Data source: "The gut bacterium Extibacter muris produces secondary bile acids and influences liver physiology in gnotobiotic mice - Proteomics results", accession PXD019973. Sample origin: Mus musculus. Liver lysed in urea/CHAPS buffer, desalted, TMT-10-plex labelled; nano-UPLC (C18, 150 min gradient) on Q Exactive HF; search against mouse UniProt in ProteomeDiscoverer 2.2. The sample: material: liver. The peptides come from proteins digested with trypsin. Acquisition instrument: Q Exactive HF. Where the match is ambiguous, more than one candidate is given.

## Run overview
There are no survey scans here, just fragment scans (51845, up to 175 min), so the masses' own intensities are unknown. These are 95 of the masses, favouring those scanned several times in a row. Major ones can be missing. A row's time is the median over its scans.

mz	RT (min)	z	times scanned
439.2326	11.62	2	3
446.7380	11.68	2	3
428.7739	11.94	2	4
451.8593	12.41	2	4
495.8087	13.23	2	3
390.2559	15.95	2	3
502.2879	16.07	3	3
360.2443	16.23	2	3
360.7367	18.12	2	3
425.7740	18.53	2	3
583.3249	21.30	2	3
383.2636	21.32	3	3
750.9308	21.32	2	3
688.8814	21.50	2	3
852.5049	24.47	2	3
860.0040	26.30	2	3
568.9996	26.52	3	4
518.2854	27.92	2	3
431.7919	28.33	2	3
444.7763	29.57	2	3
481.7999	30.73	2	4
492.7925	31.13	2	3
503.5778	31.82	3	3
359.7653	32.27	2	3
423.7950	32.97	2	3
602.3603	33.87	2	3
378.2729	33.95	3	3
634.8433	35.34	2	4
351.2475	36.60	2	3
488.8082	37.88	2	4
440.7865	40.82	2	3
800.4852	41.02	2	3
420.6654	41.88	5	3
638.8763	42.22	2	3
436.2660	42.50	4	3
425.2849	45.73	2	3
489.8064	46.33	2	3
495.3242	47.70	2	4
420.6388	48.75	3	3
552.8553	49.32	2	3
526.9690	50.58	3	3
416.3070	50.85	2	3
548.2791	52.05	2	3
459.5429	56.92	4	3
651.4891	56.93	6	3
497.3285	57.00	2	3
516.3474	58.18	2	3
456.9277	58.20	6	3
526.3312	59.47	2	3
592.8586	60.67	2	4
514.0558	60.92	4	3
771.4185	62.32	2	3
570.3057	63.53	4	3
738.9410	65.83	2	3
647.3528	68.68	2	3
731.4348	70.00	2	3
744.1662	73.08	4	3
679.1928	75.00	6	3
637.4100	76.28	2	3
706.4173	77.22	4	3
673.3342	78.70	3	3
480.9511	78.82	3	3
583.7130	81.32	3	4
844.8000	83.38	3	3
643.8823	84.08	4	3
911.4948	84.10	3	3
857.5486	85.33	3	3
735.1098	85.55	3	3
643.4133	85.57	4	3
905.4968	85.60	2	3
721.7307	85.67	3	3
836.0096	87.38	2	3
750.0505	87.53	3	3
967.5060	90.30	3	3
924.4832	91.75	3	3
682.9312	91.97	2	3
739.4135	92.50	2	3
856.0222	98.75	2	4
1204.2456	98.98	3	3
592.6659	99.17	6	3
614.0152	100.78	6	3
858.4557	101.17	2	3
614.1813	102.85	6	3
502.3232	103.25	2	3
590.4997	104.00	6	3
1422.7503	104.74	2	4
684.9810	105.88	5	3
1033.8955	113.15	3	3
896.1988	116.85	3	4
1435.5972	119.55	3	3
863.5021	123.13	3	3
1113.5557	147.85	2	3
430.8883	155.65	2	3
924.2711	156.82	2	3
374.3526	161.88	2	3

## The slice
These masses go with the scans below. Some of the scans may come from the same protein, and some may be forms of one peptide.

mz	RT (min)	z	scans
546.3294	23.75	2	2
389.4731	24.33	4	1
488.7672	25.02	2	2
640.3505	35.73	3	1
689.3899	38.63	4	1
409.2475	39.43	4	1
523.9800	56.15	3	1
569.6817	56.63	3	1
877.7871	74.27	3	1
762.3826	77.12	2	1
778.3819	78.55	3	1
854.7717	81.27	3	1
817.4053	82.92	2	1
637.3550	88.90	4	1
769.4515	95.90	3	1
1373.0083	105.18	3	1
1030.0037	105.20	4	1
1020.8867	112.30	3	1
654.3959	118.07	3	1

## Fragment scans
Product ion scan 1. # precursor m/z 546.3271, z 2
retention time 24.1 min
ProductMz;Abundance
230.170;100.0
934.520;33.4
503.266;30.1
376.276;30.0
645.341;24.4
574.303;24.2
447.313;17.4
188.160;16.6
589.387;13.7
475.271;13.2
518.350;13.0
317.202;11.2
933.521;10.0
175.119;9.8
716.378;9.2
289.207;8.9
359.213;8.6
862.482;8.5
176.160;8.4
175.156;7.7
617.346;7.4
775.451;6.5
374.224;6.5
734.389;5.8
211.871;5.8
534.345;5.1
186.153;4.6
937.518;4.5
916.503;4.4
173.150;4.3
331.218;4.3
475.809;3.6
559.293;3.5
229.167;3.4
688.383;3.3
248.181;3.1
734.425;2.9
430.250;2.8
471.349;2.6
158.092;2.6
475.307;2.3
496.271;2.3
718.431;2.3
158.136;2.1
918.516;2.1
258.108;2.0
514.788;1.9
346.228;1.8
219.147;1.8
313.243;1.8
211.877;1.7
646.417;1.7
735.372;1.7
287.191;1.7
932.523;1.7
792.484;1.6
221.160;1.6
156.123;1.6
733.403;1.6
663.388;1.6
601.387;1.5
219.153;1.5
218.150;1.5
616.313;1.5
Sequence: [TMT6plex]-SGEAAAK[TMT6plex]
Certainty: high, 99%
Not ruled out: none found
Peak assignments: 376.276 [y1] | 447.313 [y2] | 518.350 [y3] | 589.387 [y4] | 718.431 [y5] | 775.451 [y6] | 317.202 [b1] | 374.224 [b2] | 503.266 [b3] | 574.303 [b4] | 645.341 [b5] | 716.378 [b6] | 289.207 [a1] | 346.228 [a2] | 475.271 [a3] | 617.346 [a5] | 688.383 [a6] | 258.108 [internal GEA] | 230.170 [whole tag]

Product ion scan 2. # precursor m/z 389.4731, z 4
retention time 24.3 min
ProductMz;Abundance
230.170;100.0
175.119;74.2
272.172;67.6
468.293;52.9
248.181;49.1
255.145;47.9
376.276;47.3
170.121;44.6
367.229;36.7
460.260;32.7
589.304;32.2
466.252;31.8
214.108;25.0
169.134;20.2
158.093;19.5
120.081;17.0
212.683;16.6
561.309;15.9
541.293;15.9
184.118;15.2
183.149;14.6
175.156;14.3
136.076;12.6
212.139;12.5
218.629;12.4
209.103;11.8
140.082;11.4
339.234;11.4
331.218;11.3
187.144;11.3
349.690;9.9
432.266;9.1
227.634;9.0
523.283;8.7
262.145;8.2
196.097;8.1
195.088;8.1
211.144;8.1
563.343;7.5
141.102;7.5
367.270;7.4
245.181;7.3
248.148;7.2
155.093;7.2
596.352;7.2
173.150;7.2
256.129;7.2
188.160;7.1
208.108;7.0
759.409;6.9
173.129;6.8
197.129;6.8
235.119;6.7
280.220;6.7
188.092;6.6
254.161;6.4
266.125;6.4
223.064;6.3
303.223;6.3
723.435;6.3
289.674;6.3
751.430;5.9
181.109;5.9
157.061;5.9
Sequence: [TMT6plex]-HSSPLAHQPVPR
Certainty: high, 99%
Not ruled out: none found
Peak assignments: 175.119 [y1] | 272.172 [y2] | 468.293 [y4] | 596.352 [y5] | 367.229 [b1] | 184.118 [b1++] | 227.634 [b2++] | 541.293 [b3] | 751.430 [b5] | 158.093 [y1-NH3] | 254.161 [y2-H2O] | 255.145 [y2-NH3] | 218.629 [b2-H2O++] | 523.283 [b3-H2O] | 262.145 [b3-H2O++] | 339.234 [a1] | 723.435 [a5] | 230.170 [whole tag]

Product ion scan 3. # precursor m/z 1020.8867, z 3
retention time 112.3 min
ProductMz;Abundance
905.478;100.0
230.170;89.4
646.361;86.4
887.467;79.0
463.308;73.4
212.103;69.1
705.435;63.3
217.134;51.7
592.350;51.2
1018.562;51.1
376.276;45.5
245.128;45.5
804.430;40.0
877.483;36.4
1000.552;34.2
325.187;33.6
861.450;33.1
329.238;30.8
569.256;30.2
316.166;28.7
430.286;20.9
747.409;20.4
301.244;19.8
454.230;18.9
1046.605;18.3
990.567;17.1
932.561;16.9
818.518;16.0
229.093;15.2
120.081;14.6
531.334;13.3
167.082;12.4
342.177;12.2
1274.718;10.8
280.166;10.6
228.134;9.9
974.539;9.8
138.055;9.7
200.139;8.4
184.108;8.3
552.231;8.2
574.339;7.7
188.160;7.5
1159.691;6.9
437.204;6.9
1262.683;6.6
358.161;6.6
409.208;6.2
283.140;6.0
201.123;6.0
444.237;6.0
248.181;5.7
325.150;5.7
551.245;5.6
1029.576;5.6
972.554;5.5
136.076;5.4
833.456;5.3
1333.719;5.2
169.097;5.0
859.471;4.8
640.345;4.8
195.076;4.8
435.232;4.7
Sequence: [TMT6plex]-VTTDTGTIPFAPNLEDINNILESK[TMT6plex]
Certainty: high, 99%
Not ruled out: none found
Peak assignments: 376.276 [y1] | 463.308 [y2] | 592.350 [y3] | 705.435 [y4] | 818.518 [y5] | 932.561 [y6] | 1046.605 [y7] | 1159.691 [y8] | 1274.718 [y9] | 329.238 [b1] | 430.286 [b2] | 531.334 [b3] | 646.361 [b4] | 747.409 [b5] | 804.430 [b6] | 905.478 [b7] | 1018.562 [b8] | 1262.683 [b10] | 1333.719 [b11] | 574.339 [y3-H2O] | 1029.576 [y7-NH3] | 887.467 [b7-H2O] | 1000.552 [b8-H2O] | 301.244 [a1] | 877.483 [a7] | 990.567 [a8] | 169.097 [internal AP] | 184.108 [internal PN-CO] | 200.139 [internal NL-CO] | 212.103 [internal PN] | 217.134 [internal PF-CO] | 228.134 [internal NL] | 229.093 [internal NN] | 245.128 [internal PF] | 283.140 [internal APN] | 316.166 [internal PFA] | 325.187 [internal PNL] | 342.177 [internal INN] | 358.161 [internal LED] | 454.230 [internal PNLE] | 569.256 [internal PNLED] | 640.345 [internal PFAPNL] | 120.081 [imm F] | 230.170 [whole tag]

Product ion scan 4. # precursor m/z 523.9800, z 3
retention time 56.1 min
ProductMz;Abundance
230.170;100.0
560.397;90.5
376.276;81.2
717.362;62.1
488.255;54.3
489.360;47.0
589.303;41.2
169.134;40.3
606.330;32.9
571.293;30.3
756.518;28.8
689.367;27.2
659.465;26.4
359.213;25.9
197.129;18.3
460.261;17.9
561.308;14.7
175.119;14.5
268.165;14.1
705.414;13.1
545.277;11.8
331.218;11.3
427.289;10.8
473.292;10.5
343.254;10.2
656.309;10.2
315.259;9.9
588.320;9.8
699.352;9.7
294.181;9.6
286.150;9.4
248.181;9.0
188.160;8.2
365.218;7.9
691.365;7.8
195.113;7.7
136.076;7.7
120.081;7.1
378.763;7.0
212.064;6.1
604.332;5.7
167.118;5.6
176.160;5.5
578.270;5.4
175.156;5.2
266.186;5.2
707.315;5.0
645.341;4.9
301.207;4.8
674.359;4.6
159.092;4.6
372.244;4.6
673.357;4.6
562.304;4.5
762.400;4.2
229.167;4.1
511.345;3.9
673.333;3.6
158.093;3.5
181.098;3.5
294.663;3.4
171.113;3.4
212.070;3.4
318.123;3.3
Sequence: [TMT6plex]-EETQPPVALK[TMT6plex]
Certainty: high, 99%
Not ruled out: none found
Peak assignments: 376.276 [y1] | 489.360 [y2] | 560.397 [y3] | 659.465 [y4] | 756.518 [y5] | 378.763 [y5++] | 427.289 [y6++] | 359.213 [b1] | 488.255 [b2] | 589.303 [b3] | 717.362 [b4] | 571.293 [b3-H2O] | 699.352 [b4-H2O] | 331.218 [a1] | 460.261 [a2] | 561.308 [a3] | 689.367 [a4] | 167.118 [internal PP-CO] | 169.134 [internal PV-CO] | 171.113 [internal VA] | 195.113 [internal PP] | 197.129 [internal PV] | 268.165 [internal PVA] | 294.181 [internal PPV] | 365.218 [internal PPVA] | 230.170 [whole tag]

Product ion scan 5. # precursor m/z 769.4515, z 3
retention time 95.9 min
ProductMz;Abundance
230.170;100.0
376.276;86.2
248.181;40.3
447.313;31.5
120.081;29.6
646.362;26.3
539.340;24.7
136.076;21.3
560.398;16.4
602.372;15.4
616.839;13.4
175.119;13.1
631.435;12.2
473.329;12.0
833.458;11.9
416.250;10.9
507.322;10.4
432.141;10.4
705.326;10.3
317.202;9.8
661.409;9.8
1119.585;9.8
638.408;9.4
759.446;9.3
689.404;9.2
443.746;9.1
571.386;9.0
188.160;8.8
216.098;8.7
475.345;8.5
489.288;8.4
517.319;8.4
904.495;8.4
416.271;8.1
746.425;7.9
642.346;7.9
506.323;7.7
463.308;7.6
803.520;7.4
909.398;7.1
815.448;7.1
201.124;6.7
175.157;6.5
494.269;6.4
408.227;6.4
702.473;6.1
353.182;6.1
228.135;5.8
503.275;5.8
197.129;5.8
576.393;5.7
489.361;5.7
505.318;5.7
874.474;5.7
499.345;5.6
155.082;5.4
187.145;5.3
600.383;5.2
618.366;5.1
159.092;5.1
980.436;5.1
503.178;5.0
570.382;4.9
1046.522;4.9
Sequence: [TMT6plex]-SATISGSATNLASLTAALAK[TMT6plex]
Certainty: high, 99%
Not ruled out: none found
Peak assignments: 376.276 [y1] | 447.313 [y2] | 560.398 [y3] | 631.435 [y4] | 702.473 [y5] | 803.520 [y6] | 317.202 [b1] | 489.288 [b3] | 602.372 [b4] | 689.404 [b5] | 746.425 [b6] | 833.458 [b7] | 904.495 [b8] | 1119.585 [b10] | 815.448 [b7-H2O] | 661.409 [a5] | 216.098 [internal GSA] | 230.170 [whole tag]

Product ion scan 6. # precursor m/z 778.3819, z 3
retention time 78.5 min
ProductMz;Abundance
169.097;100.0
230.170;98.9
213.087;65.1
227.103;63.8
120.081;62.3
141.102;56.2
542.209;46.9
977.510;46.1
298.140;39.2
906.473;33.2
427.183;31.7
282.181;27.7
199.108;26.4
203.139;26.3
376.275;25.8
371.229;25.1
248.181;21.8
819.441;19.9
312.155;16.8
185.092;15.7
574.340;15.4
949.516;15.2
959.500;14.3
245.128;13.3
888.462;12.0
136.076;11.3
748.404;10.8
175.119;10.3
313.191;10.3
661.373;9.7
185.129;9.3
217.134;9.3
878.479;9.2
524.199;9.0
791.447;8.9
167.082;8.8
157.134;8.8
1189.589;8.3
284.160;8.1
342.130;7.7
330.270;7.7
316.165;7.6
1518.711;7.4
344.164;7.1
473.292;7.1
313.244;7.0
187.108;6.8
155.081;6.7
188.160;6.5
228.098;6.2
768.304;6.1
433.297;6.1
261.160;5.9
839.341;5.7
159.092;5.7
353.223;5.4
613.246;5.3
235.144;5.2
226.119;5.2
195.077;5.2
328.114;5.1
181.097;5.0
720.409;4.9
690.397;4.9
Sequence: TDK[TMT6plex]SSASAPDVDDPEAFPALA
Certainty: high, 99%
Not ruled out: none found
Peak assignments: 203.139 [y2] | 371.229 [y4] | 574.340 [b3] | 661.373 [b4] | 748.404 [b5] | 819.441 [b6] | 906.473 [b7] | 977.510 [b8] | 1189.589 [b10] | 1518.711 [b13] | 185.129 [y2-H2O] | 888.462 [b7-H2O] | 959.500 [b8-H2O] | 720.409 [a5] | 791.447 [a6] | 878.479 [a7] | 949.516 [a8] | 282.181 [internal PAL] | 298.140 [internal PEA] | 312.155 [internal PDV] | 316.165 [internal AFP] | 328.114 [internal DDP] | 342.130 [internal DPE] | 427.183 [internal PDVD] | 542.209 [internal PDVDD] | 120.081 [imm F] | 230.170 [whole tag]

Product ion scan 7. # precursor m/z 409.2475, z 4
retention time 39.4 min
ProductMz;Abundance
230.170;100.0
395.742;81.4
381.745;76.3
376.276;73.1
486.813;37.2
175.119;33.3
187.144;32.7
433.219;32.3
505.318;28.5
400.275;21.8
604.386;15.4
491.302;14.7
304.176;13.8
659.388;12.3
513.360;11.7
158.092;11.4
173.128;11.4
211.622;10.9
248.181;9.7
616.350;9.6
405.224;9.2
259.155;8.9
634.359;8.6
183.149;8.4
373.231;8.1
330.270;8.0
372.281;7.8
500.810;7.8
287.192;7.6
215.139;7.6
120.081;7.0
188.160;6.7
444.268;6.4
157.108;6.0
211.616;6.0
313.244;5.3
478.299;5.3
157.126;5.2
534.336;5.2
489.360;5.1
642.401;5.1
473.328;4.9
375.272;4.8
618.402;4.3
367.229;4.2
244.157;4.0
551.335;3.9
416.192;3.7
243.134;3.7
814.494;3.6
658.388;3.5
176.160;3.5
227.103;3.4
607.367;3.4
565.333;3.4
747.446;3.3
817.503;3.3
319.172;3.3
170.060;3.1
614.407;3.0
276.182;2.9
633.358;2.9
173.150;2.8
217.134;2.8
Sequence: RFEK[TMT6plex]PLEEK[TMT6plex]
Certainty: high, 99%
Not ruled out: none found
Peak assignments: 376.276 [y1] | 505.318 [y2] | 634.359 [y3] | 747.446 [y4] | 304.176 [b2] | 433.219 [b3] | 395.742 [b4++] | 444.268 [b5++] | 500.810 [b6++] | 565.333 [b7++] | 244.157 [y2-H2O++] | 616.350 [y3-H2O] | 416.192 [b3-NH3] | 276.182 [a2] | 405.224 [a3] | 120.081 [imm F] | 230.170 [whole tag]

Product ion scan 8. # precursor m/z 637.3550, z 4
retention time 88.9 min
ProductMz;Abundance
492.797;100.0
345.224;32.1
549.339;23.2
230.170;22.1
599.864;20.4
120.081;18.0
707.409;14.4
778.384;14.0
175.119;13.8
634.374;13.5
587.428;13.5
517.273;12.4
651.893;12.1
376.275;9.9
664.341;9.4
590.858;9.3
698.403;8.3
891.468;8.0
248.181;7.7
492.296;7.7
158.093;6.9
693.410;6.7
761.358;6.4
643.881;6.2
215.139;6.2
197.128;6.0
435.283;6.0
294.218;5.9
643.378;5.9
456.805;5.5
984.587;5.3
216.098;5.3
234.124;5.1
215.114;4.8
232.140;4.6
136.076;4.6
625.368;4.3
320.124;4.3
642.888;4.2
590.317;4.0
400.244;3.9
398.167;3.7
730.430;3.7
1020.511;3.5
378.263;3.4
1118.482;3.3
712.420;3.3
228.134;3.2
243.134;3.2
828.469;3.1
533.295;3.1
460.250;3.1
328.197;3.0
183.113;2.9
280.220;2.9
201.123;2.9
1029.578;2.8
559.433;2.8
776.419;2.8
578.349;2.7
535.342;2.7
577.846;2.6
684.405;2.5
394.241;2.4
Sequence: [TMT6plex]-K[TMT6plex]PANDITSQLEINFGDLGR
Certainty: high, 99%
Not ruled out: none found
Peak assignments: 175.119 [y1] | 232.140 [y2] | 345.224 [y3] | 460.250 [y4] | 517.273 [y5] | 664.341 [y6] | 778.384 [y7] | 891.468 [y8] | 1020.511 [y9] | 587.428 [b1] | 294.218 [b1++] | 378.263 [b3++] | 435.283 [b4++] | 984.587 [b5] | 492.797 [b5++] | 549.339 [b6++] | 599.864 [b7++] | 643.378 [b8++] | 707.409 [b9++] | 828.469 [b11++] | 158.093 [y1-NH3] | 215.114 [y2-NH3] | 328.197 [y3-NH3] | 761.358 [y7-NH3] | 590.858 [b7-H2O++] | 634.374 [b8-H2O++] | 698.403 [b9-H2O++] | 559.433 [a1] | 197.128 [internal IT-H2O] | 215.139 [internal IT] | 216.098 [internal SQ] | 228.134 [internal IN] | 243.134 [internal LE] | 320.124 [internal FGD] | 398.167 [internal PAND] | 120.081 [imm F] | 230.170 [whole tag] | 643.881 [b8++ M+1]

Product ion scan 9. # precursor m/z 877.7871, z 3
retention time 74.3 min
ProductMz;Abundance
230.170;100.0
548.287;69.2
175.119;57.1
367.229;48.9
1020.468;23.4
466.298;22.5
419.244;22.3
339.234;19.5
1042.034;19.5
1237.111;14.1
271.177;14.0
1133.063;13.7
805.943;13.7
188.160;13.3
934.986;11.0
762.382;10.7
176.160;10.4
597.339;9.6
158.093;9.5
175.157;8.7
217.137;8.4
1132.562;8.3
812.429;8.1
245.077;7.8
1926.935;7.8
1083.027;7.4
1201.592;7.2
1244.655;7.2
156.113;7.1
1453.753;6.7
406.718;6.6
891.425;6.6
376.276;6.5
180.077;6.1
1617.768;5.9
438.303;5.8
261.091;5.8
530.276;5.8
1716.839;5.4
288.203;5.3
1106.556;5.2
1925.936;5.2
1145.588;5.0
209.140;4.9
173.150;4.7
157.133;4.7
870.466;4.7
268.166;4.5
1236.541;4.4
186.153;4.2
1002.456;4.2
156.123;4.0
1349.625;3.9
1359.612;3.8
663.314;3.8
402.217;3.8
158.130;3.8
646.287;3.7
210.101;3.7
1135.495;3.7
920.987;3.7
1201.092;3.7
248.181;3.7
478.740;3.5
Sequence: no peptide assigned

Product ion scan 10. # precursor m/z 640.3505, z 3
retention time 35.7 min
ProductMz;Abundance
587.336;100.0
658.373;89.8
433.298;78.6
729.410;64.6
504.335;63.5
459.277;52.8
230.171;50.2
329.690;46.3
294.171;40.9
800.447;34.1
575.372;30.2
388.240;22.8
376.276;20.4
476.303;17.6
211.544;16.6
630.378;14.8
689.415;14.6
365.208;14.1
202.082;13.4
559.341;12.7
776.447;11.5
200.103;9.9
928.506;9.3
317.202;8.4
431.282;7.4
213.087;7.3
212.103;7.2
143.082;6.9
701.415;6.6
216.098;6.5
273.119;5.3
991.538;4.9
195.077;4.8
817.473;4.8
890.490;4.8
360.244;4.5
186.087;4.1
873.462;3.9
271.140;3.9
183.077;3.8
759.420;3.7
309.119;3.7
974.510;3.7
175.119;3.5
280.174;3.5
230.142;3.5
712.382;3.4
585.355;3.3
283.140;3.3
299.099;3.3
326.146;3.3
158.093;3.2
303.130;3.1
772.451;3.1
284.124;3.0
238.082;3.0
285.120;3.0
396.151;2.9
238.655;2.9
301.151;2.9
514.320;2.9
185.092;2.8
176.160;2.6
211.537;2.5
Sequence: [TMT6plex]-SAAQAAAQTNSNAAGK[TMT6plex]
Certainty: high, 99%
Not ruled out: none found
Peak assignments: 376.276 [y1] | 433.298 [y2] | 504.335 [y3] | 575.372 [y4] | 689.415 [y5] | 776.447 [y6] | 890.490 [y7] | 991.538 [y8] | 317.202 [b1] | 388.240 [b2] | 459.277 [b3] | 587.336 [b4] | 658.373 [b5] | 729.410 [b6] | 800.447 [b7] | 928.506 [b8] | 759.420 [y6-NH3] | 873.462 [y7-NH3] | 974.510 [y8-NH3] | 712.382 [b6-NH3] | 360.244 [a2] | 431.282 [a3] | 559.341 [a4] | 630.378 [a5] | 701.415 [a6] | 772.451 [a7] | 143.082 [internal AA] | 158.093 [internal NA-CO] | 186.087 [internal NA] | 200.103 [internal AQ] | 202.082 [internal NS] | 216.098 [internal TN] | 271.140 [internal AAQ] | 273.119 [internal SNA] | 283.140 [internal AQT-H2O] | 285.120 [internal TNS-H2O] | 301.151 [internal AQT] | 303.130 [internal TNS] | 230.171 [whole tag]

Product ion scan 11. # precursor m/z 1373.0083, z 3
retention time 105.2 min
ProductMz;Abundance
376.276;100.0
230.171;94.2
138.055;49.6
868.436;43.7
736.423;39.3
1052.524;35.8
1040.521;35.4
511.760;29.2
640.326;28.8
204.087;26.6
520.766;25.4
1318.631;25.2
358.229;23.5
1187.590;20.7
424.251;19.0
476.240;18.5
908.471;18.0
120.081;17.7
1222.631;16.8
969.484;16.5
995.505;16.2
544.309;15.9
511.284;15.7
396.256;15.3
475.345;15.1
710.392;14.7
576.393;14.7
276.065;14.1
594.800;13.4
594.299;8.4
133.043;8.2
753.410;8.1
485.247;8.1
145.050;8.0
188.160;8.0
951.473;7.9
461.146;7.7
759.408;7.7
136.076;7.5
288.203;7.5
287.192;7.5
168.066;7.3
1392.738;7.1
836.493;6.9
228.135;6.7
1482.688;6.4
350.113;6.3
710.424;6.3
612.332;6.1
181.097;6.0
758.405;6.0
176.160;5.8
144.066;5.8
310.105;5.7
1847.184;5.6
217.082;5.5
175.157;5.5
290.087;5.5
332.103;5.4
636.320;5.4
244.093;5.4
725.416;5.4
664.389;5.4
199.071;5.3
Sequence: [TMT6plex]-GHSELDTAFMYC[Carbamidomethyl]DGQSENILGGLGLGLGSGDC[Carbamidomethyl]TVK[TMT6plex]
Certainty: fairly high, 90%
Not ruled out: none found
Peak assignments: 376.276 [y1] | 475.345 [y2] | 576.393 [y3] | 736.423 [y4] | 908.471 [y6] | 995.505 [y7] | 1052.524 [y8] | 1222.631 [y10] | 1392.738 [y12] | 287.192 [b1] | 424.251 [b2] | 511.284 [b3] | 640.326 [b4] | 753.410 [b5] | 868.436 [b6] | 969.484 [b7] | 485.247 [b7++] | 1040.521 [b8] | 520.766 [b8++] | 1187.590 [b9] | 594.299 [b9++] | 1318.631 [b10] | 951.473 [b7-H2O] | 476.240 [b7-H2O++] | 511.760 [b8-H2O++] | 396.256 [a2] | 612.332 [a4] | 725.416 [a5] | 199.071 [internal SE-H2O] | 217.082 [internal SE] | 228.135 [internal NI] | 244.093 [internal EN] | 276.065 [internal C[Carbamidomethyl]D] | 461.146 [internal C[Carbamidomethyl]DGQ] | 120.081 [imm F] | 133.043 [imm C(cam)] | 136.076 [imm Y] | 230.171 [whole tag]

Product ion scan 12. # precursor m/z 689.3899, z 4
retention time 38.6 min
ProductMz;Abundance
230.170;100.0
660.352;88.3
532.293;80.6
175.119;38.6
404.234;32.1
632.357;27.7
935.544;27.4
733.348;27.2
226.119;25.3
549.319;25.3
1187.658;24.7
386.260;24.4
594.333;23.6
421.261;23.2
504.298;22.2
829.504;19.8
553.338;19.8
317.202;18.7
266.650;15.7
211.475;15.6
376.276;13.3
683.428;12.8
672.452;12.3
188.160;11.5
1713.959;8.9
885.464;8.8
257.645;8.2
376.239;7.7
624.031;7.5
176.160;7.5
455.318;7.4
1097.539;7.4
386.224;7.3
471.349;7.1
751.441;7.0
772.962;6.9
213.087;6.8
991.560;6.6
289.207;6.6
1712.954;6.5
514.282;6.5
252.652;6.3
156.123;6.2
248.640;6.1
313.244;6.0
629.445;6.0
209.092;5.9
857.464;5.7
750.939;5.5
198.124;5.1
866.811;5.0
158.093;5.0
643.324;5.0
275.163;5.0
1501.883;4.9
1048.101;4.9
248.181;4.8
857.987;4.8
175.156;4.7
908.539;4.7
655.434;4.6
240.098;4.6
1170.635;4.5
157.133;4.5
Sequence: [TMT6plex]-SSQQPQPDLK[TMT6plex]PK[TMT6plex]PSSGTER
Certainty: high, 99%
Not ruled out: none found
Peak assignments: 175.119 [y1] | 733.348 [y7] | 1187.658 [y9] | 594.333 [y9++] | 772.962 [y10++] | 829.504 [y11++] | 553.338 [y11+++] | 935.544 [y13++] | 624.031 [y13+++] | 1048.101 [y15++] | 317.202 [b1] | 404.234 [b2] | 532.293 [b3] | 660.352 [b4] | 885.464 [b6] | 1097.539 [b8] | 158.093 [y1-NH3] | 1170.635 [y9-NH3] | 386.224 [b2-H2O] | 514.282 [b3-H2O] | 643.324 [b4-NH3] | 289.207 [a1] | 376.239 [a2] | 504.298 [a3] | 632.357 [a4] | 857.464 [a6] | 198.124 [internal QP-CO] | 213.087 [internal PD] | 226.119 [internal QP] | 455.318 [internal K[TMT6plex]P] | 471.349 [internal LK[TMT6plex]] | 683.428 [internal PDLK[TMT6plex]] | 908.539 [internal PQPDLK[TMT6plex]] | 230.170 [whole tag]

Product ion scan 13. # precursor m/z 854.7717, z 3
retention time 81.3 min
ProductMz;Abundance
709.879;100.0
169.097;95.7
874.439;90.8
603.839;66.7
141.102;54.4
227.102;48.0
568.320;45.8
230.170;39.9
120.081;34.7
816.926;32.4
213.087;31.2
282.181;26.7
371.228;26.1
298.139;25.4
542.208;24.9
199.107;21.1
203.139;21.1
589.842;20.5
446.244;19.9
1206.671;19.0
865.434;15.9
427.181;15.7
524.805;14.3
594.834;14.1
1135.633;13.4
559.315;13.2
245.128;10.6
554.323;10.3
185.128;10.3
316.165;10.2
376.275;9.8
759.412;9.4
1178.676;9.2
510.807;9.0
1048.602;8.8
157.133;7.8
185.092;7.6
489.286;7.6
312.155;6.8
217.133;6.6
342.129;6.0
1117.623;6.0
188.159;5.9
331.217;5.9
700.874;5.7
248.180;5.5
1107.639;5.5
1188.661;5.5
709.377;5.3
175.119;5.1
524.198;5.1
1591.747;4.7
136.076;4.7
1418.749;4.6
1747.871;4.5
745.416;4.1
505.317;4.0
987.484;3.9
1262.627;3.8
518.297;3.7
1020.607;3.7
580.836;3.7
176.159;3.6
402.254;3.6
Compared with scan 6, this peptide measures about 229.17 Da heavier. Recurring here: scan 6's y2 and y4. Shifted by that mass: that scan's b6 to 1048.602, b7 to 1135.633, b8 to 1206.671, b10 to 1418.749, b13 to 1747.871.
Sequence: [TMT6plex]-TDK[TMT6plex]SSASAPDVDDPEAFPALA
Certainty: high, 99%
Not ruled out: none found
Peak assignments: 203.139 [y2] | 371.228 [y4] | 518.297 [y5] | 331.217 [b1] | 446.244 [b2] | 402.254 [b3++] | 489.286 [b5++] | 1048.602 [b6] | 524.805 [b6++] | 1135.633 [b7] | 568.320 [b7++] | 1206.671 [b8] | 603.839 [b8++] | 1418.749 [b10] | 709.879 [b10++] | 759.412 [b11++] | 816.926 [b12++] | 1747.871 [b13] | 874.439 [b13++] | 987.484 [b15++] | 185.128 [y2-H2O] | 1117.623 [b7-H2O] | 559.315 [b7-H2O++] | 1188.661 [b8-H2O] | 594.834 [b8-H2O++] | 700.874 [b10-H2O++] | 865.434 [b13-H2O++] | 1020.607 [a6] | 1107.639 [a7] | 1178.676 [a8] | 141.102 [internal AP-CO] | 169.097 [internal AP] | 185.092 [internal PD-CO] | 199.107 [internal PE-CO] | 213.087 [internal PD] | 217.133 [internal FP-CO] | 227.102 [internal PE] | 245.128 [internal FP] | 282.181 [internal PAL] | 298.139 [internal PEA] | 312.155 [internal PDV] | 316.165 [internal AFP] | 342.129 [internal DPE] | 427.181 [internal PDVD] | 542.208 [internal PDVDD] | 120.081 [imm F] | 230.170 [whole tag]

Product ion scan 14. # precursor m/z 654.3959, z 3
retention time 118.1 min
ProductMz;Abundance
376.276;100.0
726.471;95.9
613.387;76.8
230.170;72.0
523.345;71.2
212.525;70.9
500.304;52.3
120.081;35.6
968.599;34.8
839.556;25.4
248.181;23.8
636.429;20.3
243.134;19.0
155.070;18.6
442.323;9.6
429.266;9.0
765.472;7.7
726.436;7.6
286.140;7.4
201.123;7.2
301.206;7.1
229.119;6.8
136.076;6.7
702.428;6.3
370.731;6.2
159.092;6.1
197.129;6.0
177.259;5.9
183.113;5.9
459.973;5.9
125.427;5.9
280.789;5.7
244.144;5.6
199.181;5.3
Sequence: [TMT6plex]-AQALLLEVEEIFK[TMT6plex]
Certainty: high, 99%
Not ruled out: none found
Peak assignments: 376.276 [y1] | 523.345 [y2] | 636.429 [y3] | 765.472 [y4] | 301.206 [b1] | 429.266 [b2] | 500.304 [b3] | 613.387 [b4] | 726.471 [b5] | 839.556 [b6] | 968.599 [b7] | 201.123 [internal EV-CO] | 229.119 [internal EV] | 243.134 [internal LE] | 120.081 [imm F] | 230.170 [whole tag]

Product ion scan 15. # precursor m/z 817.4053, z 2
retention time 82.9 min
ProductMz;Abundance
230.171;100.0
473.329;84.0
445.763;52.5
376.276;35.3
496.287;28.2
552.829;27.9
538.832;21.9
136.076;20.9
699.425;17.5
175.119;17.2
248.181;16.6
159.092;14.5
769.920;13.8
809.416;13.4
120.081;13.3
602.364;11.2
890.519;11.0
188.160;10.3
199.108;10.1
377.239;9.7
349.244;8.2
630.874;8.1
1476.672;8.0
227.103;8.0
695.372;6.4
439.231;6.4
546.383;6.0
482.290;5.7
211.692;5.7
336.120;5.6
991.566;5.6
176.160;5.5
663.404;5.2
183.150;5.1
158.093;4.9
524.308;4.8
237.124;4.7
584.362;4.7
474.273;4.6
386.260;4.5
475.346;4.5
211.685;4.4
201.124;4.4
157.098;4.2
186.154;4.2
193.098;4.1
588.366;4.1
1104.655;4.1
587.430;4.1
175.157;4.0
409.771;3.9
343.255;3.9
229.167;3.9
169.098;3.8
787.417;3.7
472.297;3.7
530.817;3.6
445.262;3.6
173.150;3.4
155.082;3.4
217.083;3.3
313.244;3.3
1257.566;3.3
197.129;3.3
Sequence: [TMT6plex]-FFGNNWAETYR
Certainty: high, 99%
Not ruled out: none found
Peak assignments: 175.119 [y1] | 439.231 [y3] | 1257.566 [y10] | 377.239 [b1] | 524.308 [b2] | 695.372 [b4] | 809.416 [b5] | 158.093 [y1-NH3] | 349.244 [a1] | 120.081 [imm F] | 136.076 [imm Y] | 159.092 [imm W] | 230.171 [whole tag]

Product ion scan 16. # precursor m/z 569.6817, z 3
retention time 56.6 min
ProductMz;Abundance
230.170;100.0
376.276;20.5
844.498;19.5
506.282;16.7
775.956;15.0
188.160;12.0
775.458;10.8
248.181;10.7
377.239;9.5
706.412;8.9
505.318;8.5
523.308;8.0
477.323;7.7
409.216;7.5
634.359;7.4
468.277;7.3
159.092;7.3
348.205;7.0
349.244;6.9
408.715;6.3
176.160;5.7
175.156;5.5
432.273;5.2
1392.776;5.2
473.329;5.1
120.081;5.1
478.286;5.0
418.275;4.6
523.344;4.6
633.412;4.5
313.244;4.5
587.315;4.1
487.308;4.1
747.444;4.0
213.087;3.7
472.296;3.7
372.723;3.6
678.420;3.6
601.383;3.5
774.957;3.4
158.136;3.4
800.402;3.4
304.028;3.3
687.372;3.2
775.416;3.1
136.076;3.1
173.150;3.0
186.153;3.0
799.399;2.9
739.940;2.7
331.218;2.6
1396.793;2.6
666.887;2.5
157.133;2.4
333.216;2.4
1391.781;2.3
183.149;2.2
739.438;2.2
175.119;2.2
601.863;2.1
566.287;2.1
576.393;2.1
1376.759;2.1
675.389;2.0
Relative to scan 7, the neutral mass is about 73.06 Da heavier. The peaks in common include scan 7's y1, y2, y3 and y4. Shifted by that mass, divided by the ion's charge: that scan's b2 to 377.239 (b1 here), b3 to 506.282 (b2 here), b4++ to 432.273 (b3++ here), b7++ to 601.863 (b6++ here).
Sequence: [TMT6plex]-FEK[TMT6plex]PLEEK[TMT6plex]
Certainty: high, 99%
Not ruled out: none found
Peak assignments: 376.276 [y1] | 505.318 [y2] | 634.359 [y3] | 747.444 [y4] | 844.498 [y5] | 601.383 [y6++] | 377.239 [b1] | 506.282 [b2] | 432.273 [b3++] | 601.863 [b6++] | 487.308 [y2-H2O] | 349.244 [a1] | 478.286 [a2] | 120.081 [imm F] | 230.170 [whole tag]

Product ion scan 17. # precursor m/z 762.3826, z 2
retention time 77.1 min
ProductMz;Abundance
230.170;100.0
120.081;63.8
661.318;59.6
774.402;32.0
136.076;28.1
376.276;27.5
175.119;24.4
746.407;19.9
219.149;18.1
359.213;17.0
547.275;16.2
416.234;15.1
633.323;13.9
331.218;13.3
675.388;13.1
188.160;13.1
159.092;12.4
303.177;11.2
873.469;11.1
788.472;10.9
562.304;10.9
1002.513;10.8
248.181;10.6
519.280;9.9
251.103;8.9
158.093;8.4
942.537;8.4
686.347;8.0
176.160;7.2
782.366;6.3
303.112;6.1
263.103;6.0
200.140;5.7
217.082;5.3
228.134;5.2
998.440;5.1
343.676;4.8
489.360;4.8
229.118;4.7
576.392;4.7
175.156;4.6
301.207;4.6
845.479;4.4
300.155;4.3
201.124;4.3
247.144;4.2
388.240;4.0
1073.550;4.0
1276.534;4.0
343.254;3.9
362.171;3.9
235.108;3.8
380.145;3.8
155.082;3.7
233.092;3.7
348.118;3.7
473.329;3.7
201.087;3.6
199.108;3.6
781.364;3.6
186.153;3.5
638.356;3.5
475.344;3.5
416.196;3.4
Sequence: no confident match

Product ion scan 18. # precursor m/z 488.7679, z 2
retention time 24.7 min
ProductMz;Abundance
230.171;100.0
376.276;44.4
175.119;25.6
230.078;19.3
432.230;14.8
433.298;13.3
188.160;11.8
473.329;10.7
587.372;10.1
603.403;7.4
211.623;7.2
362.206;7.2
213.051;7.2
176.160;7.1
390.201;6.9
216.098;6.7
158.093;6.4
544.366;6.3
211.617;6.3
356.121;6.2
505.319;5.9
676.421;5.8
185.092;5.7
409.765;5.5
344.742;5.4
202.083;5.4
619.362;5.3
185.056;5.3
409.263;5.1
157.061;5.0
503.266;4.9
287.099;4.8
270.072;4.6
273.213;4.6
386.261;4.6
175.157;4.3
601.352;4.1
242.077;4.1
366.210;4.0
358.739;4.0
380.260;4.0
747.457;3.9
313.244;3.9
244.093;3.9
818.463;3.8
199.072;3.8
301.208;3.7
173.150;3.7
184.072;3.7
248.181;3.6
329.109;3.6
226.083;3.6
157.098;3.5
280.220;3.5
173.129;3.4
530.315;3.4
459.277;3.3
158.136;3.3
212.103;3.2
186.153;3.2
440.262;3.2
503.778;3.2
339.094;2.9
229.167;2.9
Sequence: NDGSIGGK[TMT6plex]
Certainty: high, 98%
Not ruled out: none found
Peak assignments: 376.276 [y1] | 433.298 [y2] | 603.403 [y4] | 747.457 [y6] | 230.078 [b2] | 287.099 [b3] | 213.051 [b2-NH3] | 270.072 [b3-NH3] | 356.121 [b4-H2O] | 202.083 [a2] | 230.171 [whole tag]

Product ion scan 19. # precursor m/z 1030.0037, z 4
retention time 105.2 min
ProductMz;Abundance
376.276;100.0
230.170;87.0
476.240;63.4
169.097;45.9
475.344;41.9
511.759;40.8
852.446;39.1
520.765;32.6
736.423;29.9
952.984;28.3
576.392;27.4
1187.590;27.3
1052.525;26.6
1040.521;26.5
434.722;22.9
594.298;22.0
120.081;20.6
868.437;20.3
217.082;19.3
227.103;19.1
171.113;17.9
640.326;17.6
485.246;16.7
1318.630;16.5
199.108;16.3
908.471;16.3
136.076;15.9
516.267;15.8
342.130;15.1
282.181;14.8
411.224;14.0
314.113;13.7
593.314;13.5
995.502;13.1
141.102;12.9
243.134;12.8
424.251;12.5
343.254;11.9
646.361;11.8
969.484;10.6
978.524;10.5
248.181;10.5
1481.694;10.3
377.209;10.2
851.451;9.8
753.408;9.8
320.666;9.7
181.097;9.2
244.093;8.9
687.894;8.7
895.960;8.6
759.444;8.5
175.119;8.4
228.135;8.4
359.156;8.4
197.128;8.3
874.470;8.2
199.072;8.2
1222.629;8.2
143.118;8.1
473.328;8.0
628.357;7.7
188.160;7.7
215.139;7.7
The same neutral mass as scan 11, in a different charge state and at about the same time. The peaks in common include that scan's y1, y2, y3, y4, y6, y7, y8 and y10.
Sequence: [TMT6plex]-GHSELDTAFMYC[Carbamidomethyl]DGQSENILGGLGLGLGSGDC[Carbamidomethyl]TVK[TMT6plex]
Certainty: high, 99%
Not ruled out: none found
Peak assignments: 376.276 [y1] | 475.344 [y2] | 576.392 [y3] | 736.423 [y4] | 851.451 [y5] | 908.471 [y6] | 995.502 [y7] | 1052.525 [y8] | 1222.629 [y10] | 424.251 [b2] | 640.326 [b4] | 320.666 [b4++] | 753.408 [b5] | 377.209 [b5++] | 868.437 [b6] | 434.722 [b6++] | 969.484 [b7] | 485.246 [b7++] | 1040.521 [b8] | 520.765 [b8++] | 1187.590 [b9] | 594.298 [b9++] | 1318.630 [b10] | 1481.694 [b11] | 476.240 [b7-H2O++] | 511.759 [b8-H2O++] | 143.118 [internal LG-CO] | 171.113 [internal LG] | 199.072 [internal SE-H2O] | 215.139 [internal EL-CO] | 217.082 [internal SE] | 228.135 [internal NI] | 243.134 [internal EL] | 244.093 [internal EN] | 120.081 [imm F] | 136.076 [imm Y] | 230.170 [whole tag]

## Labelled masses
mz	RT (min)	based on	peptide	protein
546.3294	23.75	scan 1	[TMT6plex]-SGEAAAK[TMT6plex]	Cobll1
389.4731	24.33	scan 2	[TMT6plex]-HSSPLAHQPVPR	Kif13b
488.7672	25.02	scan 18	NDGSIGGK[TMT6plex]	Kif13b
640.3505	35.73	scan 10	[TMT6plex]-SAAQAAAQTNSNAAGK[TMT6plex]	Serbp1
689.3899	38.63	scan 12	[TMT6plex]-SSQQPQPDLK[TMT6plex]PK[TMT6plex]PSSGTER	Cobll1
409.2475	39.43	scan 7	RFEK[TMT6plex]PLEEK[TMT6plex]	Serbp1
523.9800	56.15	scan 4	[TMT6plex]-EETQPPVALK[TMT6plex]	Serbp1
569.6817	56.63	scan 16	[TMT6plex]-FEK[TMT6plex]PLEEK[TMT6plex]	Serbp1
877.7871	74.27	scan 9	unknown	-
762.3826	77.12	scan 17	unknown	-
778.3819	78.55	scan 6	TDK[TMT6plex]SSASAPDVDDPEAFPALA	Serbp1
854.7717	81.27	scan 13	[TMT6plex]-TDK[TMT6plex]SSASAPDVDDPEAFPALA	Serbp1
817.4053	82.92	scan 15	[TMT6plex]-FFGNNWAETYR	Akr7a2
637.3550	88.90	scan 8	[TMT6plex]-K[TMT6plex]PANDITSQLEINFGDLGR	Serbp1
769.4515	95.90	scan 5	[TMT6plex]-SATISGSATNLASLTAALAK[TMT6plex]	Kif13b
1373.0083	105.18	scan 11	[TMT6plex]-GHSELDTAFMYC[Carbamidomethyl]DGQSENILGGLGLGLGSGDC[Carbamidomethyl]TVK[TMT6plex]	Akr7a2
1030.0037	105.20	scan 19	[TMT6plex]-GHSELDTAFMYC[Carbamidomethyl]DGQSENILGGLGLGLGSGDC[Carbamidomethyl]TVK[TMT6plex]	Akr7a2
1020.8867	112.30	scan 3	[TMT6plex]-VTTDTGTIPFAPNLEDINNILESK[TMT6plex]	Cobll1
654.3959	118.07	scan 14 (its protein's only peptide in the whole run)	[TMT6plex]-AQALLLEVEEIFK[TMT6plex]	Entpd5 (rests on one peptide)

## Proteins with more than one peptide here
- Scans 1, 3 and 12: 3 peptides of Cordon-bleu protein-like 1 (Cobll1, Q3UMF0). These scans cover residues 871-889, 911-934 and 1236-1242 of its 1273 residues.
- Scans 2, 5 and 18: 3 peptides of Kinesin family member 13B (Kif13b, A0A286YCV9). These scans cover residues 1479-1490, 1762-1769 and 1812-1831 of its 1847 residues.
- Scans 4, 6, 7, 8, 10, 13 and 16: 6 peptides of SERPINE1 mRNA-binding protein 1 (Serbp1, Q9CY58). These scans cover residues 53-68, 93-102, 137-145, 345-363 and 387-407 of its 407 residues.
- Scans 11, 15 and 19: 2 peptides of Aflatoxin B1 aldehyde reductase member 2 (Akr7a2, Q8CG76). These scans cover residues 75-109 and 259-269 of its 367 residues.